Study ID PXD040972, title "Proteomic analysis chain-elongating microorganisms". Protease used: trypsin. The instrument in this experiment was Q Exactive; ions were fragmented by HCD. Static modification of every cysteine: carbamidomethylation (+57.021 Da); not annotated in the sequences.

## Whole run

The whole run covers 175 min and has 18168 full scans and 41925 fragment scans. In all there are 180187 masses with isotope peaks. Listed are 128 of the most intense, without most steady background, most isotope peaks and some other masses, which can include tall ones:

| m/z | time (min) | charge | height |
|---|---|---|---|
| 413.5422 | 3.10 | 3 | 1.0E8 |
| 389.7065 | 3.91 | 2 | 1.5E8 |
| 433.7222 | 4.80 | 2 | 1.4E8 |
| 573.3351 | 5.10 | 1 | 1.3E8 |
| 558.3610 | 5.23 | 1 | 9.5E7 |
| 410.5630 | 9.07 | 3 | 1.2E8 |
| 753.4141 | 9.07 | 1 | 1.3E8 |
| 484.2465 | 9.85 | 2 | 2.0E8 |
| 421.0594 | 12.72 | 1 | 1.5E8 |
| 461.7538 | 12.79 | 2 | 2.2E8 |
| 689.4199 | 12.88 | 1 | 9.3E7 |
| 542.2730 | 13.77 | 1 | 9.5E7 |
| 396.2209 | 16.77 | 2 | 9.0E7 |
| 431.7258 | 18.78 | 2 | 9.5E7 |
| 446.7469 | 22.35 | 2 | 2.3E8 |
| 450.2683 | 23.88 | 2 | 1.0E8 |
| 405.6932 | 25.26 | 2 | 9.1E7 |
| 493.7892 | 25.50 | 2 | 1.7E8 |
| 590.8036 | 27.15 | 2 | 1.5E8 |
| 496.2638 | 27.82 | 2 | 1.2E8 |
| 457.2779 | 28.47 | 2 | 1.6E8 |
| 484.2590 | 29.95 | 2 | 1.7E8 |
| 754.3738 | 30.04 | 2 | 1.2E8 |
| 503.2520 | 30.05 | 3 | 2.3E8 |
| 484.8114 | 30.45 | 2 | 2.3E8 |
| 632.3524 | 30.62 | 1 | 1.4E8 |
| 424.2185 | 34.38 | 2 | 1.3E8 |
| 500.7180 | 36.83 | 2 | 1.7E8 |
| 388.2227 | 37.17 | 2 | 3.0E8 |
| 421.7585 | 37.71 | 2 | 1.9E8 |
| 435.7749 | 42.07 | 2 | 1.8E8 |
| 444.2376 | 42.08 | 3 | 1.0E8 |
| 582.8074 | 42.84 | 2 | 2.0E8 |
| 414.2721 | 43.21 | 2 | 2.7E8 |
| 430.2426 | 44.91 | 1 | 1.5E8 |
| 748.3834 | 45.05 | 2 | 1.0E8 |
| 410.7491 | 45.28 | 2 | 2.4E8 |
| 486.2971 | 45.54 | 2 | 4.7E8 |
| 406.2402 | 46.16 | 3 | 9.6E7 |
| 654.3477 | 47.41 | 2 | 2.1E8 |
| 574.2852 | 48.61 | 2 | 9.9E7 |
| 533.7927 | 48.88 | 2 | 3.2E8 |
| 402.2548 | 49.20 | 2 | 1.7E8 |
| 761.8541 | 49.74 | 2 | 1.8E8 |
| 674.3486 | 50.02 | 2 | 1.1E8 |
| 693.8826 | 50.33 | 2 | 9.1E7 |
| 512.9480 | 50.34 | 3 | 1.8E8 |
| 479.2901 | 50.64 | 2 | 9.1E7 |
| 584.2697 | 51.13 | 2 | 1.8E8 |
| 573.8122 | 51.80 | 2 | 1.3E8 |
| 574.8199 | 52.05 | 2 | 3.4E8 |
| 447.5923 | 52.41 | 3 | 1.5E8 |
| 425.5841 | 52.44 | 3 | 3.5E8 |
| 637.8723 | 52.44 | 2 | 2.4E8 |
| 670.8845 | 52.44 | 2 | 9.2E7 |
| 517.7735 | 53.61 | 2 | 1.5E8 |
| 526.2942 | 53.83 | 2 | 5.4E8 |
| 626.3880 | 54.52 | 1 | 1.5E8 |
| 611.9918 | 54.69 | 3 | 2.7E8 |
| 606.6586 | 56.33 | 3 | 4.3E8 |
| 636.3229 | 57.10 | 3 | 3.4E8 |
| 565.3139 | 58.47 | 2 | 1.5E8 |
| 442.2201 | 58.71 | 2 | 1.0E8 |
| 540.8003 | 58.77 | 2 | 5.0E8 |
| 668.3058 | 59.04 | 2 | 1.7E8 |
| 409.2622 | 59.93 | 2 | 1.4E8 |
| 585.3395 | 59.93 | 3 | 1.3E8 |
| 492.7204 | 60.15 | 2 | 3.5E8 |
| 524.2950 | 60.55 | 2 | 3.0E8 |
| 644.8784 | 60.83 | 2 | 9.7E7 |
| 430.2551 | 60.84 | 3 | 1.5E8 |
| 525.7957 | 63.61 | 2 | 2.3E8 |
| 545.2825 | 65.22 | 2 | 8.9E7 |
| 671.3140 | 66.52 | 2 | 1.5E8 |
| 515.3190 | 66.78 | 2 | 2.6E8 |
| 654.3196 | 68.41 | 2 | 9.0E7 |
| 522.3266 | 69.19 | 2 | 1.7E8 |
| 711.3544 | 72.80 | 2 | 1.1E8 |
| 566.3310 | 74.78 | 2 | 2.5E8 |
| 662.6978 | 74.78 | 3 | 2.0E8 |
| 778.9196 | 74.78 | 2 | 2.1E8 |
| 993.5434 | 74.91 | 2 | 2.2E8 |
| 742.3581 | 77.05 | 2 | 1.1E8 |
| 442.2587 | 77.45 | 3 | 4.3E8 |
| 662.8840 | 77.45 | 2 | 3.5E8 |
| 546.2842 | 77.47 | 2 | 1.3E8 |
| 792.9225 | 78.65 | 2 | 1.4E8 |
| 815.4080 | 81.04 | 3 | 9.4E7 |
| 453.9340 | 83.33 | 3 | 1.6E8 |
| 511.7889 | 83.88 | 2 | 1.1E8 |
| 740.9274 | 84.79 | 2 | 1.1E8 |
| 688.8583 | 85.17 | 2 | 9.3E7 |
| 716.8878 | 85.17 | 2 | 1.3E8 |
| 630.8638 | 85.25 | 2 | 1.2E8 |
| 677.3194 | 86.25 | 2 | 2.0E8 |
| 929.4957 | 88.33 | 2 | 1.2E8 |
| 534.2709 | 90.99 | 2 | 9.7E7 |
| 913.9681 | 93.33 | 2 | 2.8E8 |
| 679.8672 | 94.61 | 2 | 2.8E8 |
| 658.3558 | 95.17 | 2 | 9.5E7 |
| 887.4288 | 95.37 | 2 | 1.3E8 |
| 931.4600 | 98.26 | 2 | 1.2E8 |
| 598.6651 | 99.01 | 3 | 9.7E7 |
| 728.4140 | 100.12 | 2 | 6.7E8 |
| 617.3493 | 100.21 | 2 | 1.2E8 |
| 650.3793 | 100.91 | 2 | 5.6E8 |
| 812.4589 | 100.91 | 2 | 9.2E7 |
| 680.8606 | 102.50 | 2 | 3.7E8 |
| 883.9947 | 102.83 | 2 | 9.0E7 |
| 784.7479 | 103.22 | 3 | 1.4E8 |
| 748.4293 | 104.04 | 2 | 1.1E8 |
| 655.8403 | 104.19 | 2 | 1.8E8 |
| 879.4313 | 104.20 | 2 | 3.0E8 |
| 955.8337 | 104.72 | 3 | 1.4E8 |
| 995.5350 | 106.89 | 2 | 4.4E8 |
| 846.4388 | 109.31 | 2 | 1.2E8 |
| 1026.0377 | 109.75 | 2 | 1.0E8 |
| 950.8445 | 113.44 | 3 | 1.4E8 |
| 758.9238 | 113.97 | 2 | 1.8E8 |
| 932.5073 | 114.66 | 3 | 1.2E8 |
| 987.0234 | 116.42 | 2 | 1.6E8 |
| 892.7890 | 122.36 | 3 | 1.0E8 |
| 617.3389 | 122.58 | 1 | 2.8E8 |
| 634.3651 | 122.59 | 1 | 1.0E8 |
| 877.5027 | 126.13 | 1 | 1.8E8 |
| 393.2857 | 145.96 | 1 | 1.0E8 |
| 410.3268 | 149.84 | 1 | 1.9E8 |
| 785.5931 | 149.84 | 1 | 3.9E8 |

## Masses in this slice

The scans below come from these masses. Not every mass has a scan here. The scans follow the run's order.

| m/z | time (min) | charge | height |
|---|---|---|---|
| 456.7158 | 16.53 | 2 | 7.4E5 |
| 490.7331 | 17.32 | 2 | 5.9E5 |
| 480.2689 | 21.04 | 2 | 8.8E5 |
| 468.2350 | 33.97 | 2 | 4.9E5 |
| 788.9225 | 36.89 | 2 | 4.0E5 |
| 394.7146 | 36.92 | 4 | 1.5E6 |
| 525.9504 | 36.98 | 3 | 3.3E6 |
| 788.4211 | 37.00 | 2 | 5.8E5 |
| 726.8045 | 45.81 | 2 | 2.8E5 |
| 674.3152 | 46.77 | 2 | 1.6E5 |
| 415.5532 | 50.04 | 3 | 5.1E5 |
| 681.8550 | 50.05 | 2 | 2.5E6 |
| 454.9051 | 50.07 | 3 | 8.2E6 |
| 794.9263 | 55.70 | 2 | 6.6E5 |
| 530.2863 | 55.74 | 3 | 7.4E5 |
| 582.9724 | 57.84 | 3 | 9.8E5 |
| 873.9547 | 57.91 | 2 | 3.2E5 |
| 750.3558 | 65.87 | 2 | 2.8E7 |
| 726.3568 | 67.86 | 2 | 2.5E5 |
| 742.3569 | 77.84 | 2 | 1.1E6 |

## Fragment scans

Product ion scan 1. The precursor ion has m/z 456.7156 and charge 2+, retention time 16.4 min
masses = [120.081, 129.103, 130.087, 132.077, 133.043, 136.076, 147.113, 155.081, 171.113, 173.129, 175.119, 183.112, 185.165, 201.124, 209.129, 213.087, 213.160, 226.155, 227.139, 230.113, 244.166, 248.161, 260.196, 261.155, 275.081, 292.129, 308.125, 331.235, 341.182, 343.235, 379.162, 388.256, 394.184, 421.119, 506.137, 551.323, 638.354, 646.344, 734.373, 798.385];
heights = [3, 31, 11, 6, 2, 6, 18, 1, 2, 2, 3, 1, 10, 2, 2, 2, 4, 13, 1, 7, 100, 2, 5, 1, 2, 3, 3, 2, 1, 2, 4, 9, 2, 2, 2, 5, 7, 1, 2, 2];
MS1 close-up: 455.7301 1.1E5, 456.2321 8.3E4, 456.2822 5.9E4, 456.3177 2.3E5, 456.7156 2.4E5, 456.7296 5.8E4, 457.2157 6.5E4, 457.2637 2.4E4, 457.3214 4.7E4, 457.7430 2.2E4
Labelled peaks:
129.103 → y(1)-H2O+
130.087 → y(1)-NH3+
133.043 → imm C(cam)
136.076 → imm Y
147.113 → y(1)+
260.196 → y(2)+
275.081 → b(2)+
292.129 → int YGA
308.125 → int SYG
331.235 → y(3)+
379.162 → int SYGA
388.256 → y(4)+
551.323 → y(5)+
638.354 → y(6)+
798.385 → y(7)+
Candidate: NCSYGAIK
Reliability: 99%

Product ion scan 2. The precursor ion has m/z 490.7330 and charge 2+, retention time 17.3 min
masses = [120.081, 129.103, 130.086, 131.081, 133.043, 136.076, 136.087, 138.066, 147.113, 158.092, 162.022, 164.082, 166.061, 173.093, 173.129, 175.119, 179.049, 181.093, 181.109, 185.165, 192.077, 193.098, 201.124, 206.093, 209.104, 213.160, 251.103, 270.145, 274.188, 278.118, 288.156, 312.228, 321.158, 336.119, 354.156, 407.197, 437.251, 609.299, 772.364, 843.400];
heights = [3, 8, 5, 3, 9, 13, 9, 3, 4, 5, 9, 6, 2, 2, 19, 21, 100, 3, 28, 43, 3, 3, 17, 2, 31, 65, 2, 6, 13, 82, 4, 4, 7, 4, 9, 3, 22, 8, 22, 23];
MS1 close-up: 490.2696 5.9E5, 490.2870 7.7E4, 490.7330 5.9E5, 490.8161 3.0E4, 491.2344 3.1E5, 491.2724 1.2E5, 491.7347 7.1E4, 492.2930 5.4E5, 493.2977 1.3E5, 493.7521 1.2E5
Labelled peaks:
136.076 → imm Y
158.092 → y(1)-NH3+
175.119 → y(1)+
181.109 → a(2)+
206.093 → b(4)-H2O++
209.104 → b(2)+
321.158 → y(2)-NH3+
336.119 → int YGD
354.156 → b(3)-H2O+
437.251 → y(3)+
609.299 → y(5)+
772.364 → y(6)+
843.400 → y(7)+
Candidate: HAYGDVYR
Reliability: 99%

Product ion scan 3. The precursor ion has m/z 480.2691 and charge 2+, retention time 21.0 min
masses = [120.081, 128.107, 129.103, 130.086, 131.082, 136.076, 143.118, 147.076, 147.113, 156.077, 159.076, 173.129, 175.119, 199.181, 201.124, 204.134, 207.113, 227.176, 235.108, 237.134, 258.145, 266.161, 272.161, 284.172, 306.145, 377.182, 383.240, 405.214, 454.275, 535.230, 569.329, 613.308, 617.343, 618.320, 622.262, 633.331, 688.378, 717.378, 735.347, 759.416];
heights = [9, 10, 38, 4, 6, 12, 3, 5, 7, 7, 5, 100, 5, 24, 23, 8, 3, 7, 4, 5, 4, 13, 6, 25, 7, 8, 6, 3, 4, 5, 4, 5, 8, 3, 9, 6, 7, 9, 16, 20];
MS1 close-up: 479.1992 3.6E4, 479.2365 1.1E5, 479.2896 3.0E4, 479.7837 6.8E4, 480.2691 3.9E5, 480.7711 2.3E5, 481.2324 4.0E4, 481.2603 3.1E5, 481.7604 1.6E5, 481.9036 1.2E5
Labelled peaks:
129.103 → y(1)-H2O+
130.086 → y(1)-NH3+
136.076 → imm Y
147.113 → y(1)+
173.129 → a(2)+
201.124 → b(2)+
207.113 → int AY-CO
235.108 → int AY
237.134 → int VH
266.161 → y(2)-H2O+
272.161 → b(3)+
284.172 → y(2)+
306.145 → int AAY
377.182 → int AAYA
383.240 → y(3)+
405.214 → int AYAV
454.275 → y(4)+
617.343 → y(5)+
688.378 → y(6)+
759.416 → y(7)+
Candidate: SIAAYAVHK
Reliability: 99%

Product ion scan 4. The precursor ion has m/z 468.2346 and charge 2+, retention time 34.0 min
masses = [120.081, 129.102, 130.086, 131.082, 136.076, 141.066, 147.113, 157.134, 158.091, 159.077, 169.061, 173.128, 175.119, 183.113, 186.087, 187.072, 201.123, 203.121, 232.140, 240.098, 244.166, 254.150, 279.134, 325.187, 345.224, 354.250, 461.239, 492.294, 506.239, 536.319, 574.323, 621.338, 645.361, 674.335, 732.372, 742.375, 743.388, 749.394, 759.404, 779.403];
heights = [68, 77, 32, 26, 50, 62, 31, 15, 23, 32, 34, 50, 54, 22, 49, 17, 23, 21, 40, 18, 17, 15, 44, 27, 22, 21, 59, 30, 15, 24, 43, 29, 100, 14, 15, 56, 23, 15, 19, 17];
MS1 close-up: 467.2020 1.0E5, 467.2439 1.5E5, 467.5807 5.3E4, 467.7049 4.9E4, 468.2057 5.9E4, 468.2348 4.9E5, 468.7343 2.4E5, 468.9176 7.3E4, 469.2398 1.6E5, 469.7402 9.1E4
Labelled peaks:
120.081 → imm F
158.091 → y(1)-NH3+
159.077 → a(2)+
169.061 → b(2)-H2O+
175.119 → y(1)+
187.072 → b(2)+
232.140 → y(2)+
345.224 → y(3)+
492.294 → y(4)+
621.338 → y(5)+
732.372 → y(6)-NH3+
749.394 → y(6)+
Candidate: GEQEFLGR
Reliability: 95%

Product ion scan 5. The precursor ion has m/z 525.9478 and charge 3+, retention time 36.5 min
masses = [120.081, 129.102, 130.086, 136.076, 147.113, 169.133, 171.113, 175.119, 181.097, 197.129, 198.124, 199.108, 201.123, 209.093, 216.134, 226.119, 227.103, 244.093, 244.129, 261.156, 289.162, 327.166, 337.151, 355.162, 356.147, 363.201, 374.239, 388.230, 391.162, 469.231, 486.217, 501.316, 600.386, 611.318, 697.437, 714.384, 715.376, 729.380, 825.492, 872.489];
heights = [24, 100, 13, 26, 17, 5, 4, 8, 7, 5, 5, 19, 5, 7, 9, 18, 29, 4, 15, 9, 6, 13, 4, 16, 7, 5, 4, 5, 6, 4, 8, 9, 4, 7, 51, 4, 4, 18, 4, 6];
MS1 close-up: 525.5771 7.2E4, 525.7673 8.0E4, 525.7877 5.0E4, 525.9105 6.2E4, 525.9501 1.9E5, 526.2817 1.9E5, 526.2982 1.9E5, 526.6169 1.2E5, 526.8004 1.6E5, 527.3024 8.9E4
Labelled peaks:
120.081 → imm F
129.102 → y(1)-H2O+
130.086 → y(1)-NH3+
147.113 → y(1)+
198.124 → b(2)-H2O+
199.108 → b(2)-NH3+
216.134 → b(2)+
244.129 → y(2)-NH3+
261.156 → y(2)+
356.147 → int PEE
363.201 → b(3)+
374.239 → y(3)+
391.162 → int FNE
469.231 → int PEEL
486.217 → int EELN
715.376 → b(12)++
729.380 → y(6)+
Candidate: SKFNEIKPEELNK
Reliability: 90%

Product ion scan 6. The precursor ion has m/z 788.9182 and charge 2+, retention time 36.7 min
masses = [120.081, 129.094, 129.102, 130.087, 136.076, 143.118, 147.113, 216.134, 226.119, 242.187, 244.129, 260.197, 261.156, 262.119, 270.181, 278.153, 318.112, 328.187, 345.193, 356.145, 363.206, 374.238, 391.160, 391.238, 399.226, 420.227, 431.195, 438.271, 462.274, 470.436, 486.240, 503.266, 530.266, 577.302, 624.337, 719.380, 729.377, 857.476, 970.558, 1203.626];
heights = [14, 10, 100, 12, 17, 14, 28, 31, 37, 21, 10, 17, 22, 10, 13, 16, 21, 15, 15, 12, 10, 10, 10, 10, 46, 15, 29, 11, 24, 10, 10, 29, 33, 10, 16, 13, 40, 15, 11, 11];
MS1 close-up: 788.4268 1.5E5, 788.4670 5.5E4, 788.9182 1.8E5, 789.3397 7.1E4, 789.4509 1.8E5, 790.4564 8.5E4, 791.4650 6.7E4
Labelled peaks:
120.081 → imm F
129.102 → y(1)-H2O+
130.087 → y(1)-NH3+
147.113 → y(1)+
216.134 → b(2)+
244.129 → y(2)-NH3+
261.156 → y(2)+
345.193 → b(3)-H2O+
356.145 → int PEE
363.206 → b(3)+
374.238 → y(3)+
391.160 → int FNE
719.380 → b(6)+
729.377 → y(6)+
857.476 → y(7)+
970.558 → y(8)+
Candidate: SKFNEIKPEELNK picked at isotope +1
Reliability: 85%
Lower-ranked matches: anything else, probability 15%

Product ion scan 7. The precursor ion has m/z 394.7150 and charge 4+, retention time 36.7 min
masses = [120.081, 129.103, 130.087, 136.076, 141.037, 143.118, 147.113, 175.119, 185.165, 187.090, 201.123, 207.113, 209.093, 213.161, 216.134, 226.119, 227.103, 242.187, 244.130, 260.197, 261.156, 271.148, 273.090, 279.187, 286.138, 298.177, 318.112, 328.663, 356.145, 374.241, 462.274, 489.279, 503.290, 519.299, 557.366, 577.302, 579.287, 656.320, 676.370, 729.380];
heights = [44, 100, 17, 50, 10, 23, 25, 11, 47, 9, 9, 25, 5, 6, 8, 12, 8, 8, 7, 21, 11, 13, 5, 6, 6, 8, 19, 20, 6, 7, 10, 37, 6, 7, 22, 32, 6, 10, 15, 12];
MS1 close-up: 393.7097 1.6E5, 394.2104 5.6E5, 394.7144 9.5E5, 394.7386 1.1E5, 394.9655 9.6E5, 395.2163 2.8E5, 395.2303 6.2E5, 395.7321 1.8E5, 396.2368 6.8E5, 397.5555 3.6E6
Same neutral mass as scan 5, at another charge and at about the same time. Recurring here: that scan's b(2)+, y(1)+, y(2)+, y(3)+ and y(6)+.
Labelled peaks:
120.081 → imm F
129.103 → y(1)-H2O+
130.087 → y(1)-NH3+
147.113 → y(1)+
216.134 → b(2)+
244.130 → y(2)-NH3+
261.156 → y(2)+
374.241 → y(3)+
729.380 → y(6)+
Candidate: SKFNEIKPEELNK
Reliability: 99%

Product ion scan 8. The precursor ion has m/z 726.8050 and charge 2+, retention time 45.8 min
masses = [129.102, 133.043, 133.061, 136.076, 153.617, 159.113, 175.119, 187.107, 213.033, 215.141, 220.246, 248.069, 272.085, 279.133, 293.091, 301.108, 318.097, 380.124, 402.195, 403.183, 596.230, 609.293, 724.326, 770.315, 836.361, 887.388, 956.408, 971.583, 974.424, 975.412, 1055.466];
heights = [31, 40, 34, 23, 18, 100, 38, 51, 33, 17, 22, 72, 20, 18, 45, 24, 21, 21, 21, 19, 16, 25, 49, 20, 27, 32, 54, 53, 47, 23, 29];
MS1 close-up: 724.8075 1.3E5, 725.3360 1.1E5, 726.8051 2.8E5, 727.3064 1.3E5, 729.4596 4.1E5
Labelled peaks:
133.043 → imm C(cam)
133.061 → y(1)+
136.076 → imm Y
159.113 → a(2)+
187.107 → b(2)+
248.069 → int SC
293.091 → y(2)+
380.124 → y(3)+
609.293 → b(6)+
724.326 → b(7)+
887.388 → b(8)+
956.408 → b(9)-H2O+
974.424 → b(9)+
1055.466 → b(10)-H2O+
Candidate: SVVDAHDYSVSCN
Reliability: 99%

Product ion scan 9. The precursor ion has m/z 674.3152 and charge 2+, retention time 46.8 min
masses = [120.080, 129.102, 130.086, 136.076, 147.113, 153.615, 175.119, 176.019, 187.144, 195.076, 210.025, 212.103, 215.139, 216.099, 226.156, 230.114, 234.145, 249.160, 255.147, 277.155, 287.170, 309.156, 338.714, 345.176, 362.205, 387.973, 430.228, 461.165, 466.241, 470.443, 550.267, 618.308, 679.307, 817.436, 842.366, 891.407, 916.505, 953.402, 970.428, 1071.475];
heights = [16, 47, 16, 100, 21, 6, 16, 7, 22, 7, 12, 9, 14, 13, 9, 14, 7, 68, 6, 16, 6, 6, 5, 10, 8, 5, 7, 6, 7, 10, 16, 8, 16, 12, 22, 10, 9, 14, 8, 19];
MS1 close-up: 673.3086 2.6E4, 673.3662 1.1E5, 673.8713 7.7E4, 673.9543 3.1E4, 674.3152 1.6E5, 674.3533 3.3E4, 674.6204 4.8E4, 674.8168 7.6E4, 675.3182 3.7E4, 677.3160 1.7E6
Labelled peaks:
129.102 → y(1)-H2O+
130.086 → y(1)-NH3+
136.076 → imm Y
147.113 → y(1)+
187.144 → int LT-CO
212.103 → int TQ-H2O
215.139 → int LT
216.099 → int QS
230.114 → int TQ
234.145 → y(2)+
249.160 → a(2)+
277.155 → b(2)+
345.176 → y(3)-NH3+
362.205 → y(3)+
550.267 → y(5)+
679.307 → y(6)+
842.366 → y(7)+
953.402 → y(8)-NH3+
970.428 → y(8)+
1071.475 → y(9)+
Candidate: YLTQYEGMQSK
Reliability: 99%

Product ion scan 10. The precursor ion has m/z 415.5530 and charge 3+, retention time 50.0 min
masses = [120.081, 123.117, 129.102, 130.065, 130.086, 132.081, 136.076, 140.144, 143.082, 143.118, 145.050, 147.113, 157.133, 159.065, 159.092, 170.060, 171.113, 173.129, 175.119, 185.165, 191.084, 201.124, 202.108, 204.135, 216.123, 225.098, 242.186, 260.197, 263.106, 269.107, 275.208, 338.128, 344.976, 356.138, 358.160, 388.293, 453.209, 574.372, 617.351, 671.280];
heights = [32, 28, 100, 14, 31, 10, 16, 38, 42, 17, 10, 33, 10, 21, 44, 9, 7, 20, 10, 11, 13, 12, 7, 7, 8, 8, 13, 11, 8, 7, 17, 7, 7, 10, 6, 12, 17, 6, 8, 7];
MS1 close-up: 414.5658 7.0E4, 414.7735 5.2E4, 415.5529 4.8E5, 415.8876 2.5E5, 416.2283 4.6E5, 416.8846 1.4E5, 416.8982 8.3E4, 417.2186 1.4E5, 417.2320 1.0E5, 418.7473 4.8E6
Labelled peaks:
129.102 → y(1)-H2O+
130.086 → y(1)-NH3+
147.113 → y(1)+
159.092 → imm W
191.084 → a(2)+
275.208 → y(2)+
338.128 → b(3)-H2O+
356.138 → b(3)+
388.293 → y(3)+
453.209 → int HSLD
574.372 → y(4)+
671.280 → b(6)+
Candidate: SMHSLDWLKK
Reliability: 50%
Lower-ranked matches: SMHSLDWIKK, probability 50%
The sequence fits with Ile and with Leu.

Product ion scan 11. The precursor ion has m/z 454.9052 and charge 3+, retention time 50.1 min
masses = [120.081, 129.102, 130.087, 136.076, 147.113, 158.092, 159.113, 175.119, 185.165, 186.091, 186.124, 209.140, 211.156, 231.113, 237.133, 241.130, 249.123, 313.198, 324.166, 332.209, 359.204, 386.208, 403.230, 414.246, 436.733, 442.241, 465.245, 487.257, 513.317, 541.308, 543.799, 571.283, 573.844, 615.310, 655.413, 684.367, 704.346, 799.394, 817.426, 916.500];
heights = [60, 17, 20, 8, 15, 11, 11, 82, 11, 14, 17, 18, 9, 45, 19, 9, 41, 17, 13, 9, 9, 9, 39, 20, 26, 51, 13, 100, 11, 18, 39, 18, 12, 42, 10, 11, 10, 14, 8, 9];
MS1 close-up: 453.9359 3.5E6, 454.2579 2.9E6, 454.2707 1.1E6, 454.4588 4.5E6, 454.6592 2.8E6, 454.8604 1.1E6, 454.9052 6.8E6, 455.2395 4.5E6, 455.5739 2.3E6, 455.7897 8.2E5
Labelled peaks:
120.081 → imm F
158.092 → y(1)-NH3+
175.119 → y(1)+
249.123 → a(2)+
359.204 → int TTR
386.208 → y(6)++
403.230 → y(3)+
436.733 → y(7)++
487.257 → y(8)++
543.799 → y(9)++
615.310 → y(5)+
Candidate: EFITTRPDIDR
Reliability: 99%

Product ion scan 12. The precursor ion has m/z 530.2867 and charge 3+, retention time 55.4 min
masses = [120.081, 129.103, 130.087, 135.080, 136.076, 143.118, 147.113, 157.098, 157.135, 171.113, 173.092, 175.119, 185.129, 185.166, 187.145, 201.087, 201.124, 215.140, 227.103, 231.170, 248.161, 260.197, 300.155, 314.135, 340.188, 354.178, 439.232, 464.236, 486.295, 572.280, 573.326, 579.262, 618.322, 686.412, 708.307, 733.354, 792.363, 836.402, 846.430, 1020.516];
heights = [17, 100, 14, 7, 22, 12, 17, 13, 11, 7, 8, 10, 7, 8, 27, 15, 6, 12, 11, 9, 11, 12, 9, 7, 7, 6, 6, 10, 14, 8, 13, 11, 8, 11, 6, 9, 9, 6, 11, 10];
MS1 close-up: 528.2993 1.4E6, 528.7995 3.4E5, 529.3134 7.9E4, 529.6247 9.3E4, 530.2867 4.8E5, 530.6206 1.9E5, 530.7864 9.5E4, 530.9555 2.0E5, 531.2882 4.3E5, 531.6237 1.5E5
Labelled peaks:
129.103 → a(2)+
130.087 → y(1)-NH3+
147.113 → y(1)+
157.098 → b(2)+
248.161 → y(2)+
300.155 → int VEA
464.236 → y(4)+
579.262 → y(5)+
708.307 → y(6)+
836.402 → y(7)+
1020.516 → y(9)+
Candidate: GVEAVLAIKEN[Deamidated]SETK
Reliability: 99%

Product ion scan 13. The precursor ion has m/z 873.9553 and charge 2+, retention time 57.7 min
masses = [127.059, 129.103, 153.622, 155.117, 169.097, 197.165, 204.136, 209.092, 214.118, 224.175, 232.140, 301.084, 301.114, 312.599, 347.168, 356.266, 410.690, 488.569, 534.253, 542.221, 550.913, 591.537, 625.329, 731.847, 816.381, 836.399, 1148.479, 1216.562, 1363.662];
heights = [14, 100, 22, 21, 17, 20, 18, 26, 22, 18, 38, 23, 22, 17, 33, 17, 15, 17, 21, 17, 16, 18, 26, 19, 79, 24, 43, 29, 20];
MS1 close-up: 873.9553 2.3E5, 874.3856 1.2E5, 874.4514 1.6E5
Labelled peaks:
129.103 → y(1)-H2O+
204.136 → y(2)+
224.175 → b(2)-H2O+
534.253 → y(6)+
542.221 → int PNAGSD
816.381 → y(9)+
1216.562 → y(13)+
1363.662 → y(14)+
Candidate: KIAAFGLTEPNAGSDAGK
Reliability: 90%

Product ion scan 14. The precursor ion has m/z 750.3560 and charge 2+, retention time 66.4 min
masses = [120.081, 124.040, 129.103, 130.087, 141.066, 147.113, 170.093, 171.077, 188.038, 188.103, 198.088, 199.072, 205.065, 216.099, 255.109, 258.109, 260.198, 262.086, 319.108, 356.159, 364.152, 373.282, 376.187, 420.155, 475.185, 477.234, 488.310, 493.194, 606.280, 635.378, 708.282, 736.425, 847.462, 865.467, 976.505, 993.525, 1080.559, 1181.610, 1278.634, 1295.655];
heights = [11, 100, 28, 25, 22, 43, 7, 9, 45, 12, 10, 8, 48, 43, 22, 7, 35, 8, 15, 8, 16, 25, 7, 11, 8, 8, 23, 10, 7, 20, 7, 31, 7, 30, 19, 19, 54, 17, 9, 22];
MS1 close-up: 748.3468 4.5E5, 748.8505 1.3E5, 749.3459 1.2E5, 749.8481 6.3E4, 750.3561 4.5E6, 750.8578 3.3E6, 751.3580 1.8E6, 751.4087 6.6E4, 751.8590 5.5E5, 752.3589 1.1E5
Labelled peaks:
120.081 → imm F
129.103 → y(1)-H2O+
130.087 → y(1)-NH3+
141.066 → b(2)-CH4SO+
147.113 → y(1)+
188.103 → int NT-CO
198.088 → int NT-H2O
205.065 → b(2)+
216.099 → int NT
255.109 → b(3)-CH4SO+
258.109 → int QE
260.198 → y(2)+
262.086 → int M[Oxidation]N
319.108 → b(3)+
356.159 → b(4)-CH4SO+
364.152 → int TFD
373.282 → y(3)+
376.187 → int FDI
420.155 → b(4)+
477.234 → int TFDI
488.310 → y(4)+
493.194 → int ETFD
635.378 → y(5)+
736.425 → y(6)+
847.462 → y(7)-H2O+
865.467 → y(7)+
976.505 → y(8)-NH3+
993.525 → y(8)+
1080.559 → y(9)+
1181.610 → y(10)+
1278.634 → y(11)-NH3+
1295.655 → y(11)+
Candidate: GM[Oxidation]NTSQETFDIIK
Reliability: 99%

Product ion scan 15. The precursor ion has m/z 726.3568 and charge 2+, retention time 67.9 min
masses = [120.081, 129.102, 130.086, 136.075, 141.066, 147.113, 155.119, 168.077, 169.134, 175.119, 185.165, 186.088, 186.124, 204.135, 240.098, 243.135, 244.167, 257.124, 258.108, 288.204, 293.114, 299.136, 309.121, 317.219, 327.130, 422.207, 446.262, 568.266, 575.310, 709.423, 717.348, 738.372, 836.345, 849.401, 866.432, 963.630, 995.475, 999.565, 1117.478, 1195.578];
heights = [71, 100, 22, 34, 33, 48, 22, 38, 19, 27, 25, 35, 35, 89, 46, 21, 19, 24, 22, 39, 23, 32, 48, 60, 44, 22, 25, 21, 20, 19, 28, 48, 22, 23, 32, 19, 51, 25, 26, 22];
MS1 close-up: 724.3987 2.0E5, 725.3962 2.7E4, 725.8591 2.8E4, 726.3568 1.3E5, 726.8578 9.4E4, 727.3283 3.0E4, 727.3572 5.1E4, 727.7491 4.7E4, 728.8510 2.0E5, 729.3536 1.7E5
Labelled peaks:
129.102 → y(1)-H2O+
130.086 → y(1)-NH3+
136.075 → imm Y
147.113 → y(1)+
168.077 → b(2)-H2O+
186.088 → b(2)+
186.124 → y(2)-H2O+
204.135 → y(2)+
240.098 → b(3)-NH3+
243.135 → int LE
257.124 → b(3)+
258.108 → int EQ
293.114 → int YE
317.219 → y(3)+
327.130 → b(4)-NH3+
446.262 → y(4)+
568.266 → b(6)-H2O+
575.310 → y(5)+
717.348 → p-H2O++
738.372 → y(6)+
849.401 → y(7)-NH3+
866.432 → y(7)+
995.475 → y(8)+
1117.478 → b(10)-H2O+
1195.578 → y(10)+
Candidate: QGASLEQYEELGK
Reliability: 99%

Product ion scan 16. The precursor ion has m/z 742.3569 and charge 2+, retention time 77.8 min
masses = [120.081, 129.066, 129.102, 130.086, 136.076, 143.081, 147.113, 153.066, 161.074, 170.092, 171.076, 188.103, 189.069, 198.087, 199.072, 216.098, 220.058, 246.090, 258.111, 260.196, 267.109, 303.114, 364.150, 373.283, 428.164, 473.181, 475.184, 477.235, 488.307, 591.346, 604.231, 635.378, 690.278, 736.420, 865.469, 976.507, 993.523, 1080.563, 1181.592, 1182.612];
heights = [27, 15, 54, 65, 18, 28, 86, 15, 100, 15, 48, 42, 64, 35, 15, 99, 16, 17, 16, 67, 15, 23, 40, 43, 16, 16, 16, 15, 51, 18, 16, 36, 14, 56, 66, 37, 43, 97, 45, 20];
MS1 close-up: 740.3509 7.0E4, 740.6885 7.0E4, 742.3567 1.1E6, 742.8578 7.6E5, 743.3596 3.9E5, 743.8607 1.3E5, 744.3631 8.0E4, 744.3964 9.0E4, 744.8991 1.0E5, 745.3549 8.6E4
Compared with scan 14, this peptide measures about 16.00 Da lighter. The peaks in common include that scan's y(3)+, y(4)+, y(5)+, y(6)+, y(7)+, y(8)+, y(9)+ and y(10)+. Shifted by that mass: that scan's b(2)+ to 189.069, b(3)+ to 303.114.
Labelled peaks:
120.081 → imm F
129.102 → y(1)-H2O+
130.086 → y(1)-NH3+
147.113 → y(1)+
161.074 → a(2)+
188.103 → int NT-CO
189.069 → b(2)+
198.087 → int NT-H2O
216.098 → int NT
246.090 → int MN
258.111 → int QE
260.196 → y(2)+
303.114 → b(3)+
364.150 → int TFD
373.283 → y(3)+
473.181 → b(5)-H2O+
477.235 → int TFDI
488.307 → y(4)+
635.378 → y(5)+
736.420 → y(6)+
865.469 → y(7)+
976.507 → y(8)-NH3+
993.523 → y(8)+
1080.563 → y(9)+
1181.592 → y(10)+
Candidate: GMNTSQETFDIIK
Reliability: 99%

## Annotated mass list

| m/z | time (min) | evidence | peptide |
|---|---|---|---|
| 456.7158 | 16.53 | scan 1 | NCSYGAIK |
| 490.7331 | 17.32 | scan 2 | HAYGDVYR |
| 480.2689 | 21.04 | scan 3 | SIAAYAVHK |
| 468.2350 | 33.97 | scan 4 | GEQEFLGR |
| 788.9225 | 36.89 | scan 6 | SKFNEIKPEELNK picked at isotope +1 |
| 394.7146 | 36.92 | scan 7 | SKFNEIKPEELNK |
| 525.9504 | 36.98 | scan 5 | SKFNEIKPEELNK |
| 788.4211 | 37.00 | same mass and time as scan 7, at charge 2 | SKFNEIKPEELNK |
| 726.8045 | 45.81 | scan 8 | SVVDAHDYSVSCN |
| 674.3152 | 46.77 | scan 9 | YLTQYEGMQSK |
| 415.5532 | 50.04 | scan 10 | SMHSLDWLKK (I or L uncertain) |
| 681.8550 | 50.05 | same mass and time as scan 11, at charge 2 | EFITTRPDIDR |
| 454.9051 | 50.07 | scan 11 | EFITTRPDIDR |
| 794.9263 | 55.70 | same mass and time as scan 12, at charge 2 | GVEAVLAIKEN[Deamidated]SETK |
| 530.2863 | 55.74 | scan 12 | GVEAVLAIKEN[Deamidated]SETK |
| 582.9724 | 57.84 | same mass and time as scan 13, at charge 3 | KIAAFGLTEPNAGSDAGK |
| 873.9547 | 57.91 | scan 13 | KIAAFGLTEPNAGSDAGK |
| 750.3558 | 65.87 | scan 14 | GM[Oxidation]NTSQETFDIIK |
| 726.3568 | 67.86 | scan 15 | QGASLEQYEELGK |
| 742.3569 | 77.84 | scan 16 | GMNTSQETFDIIK |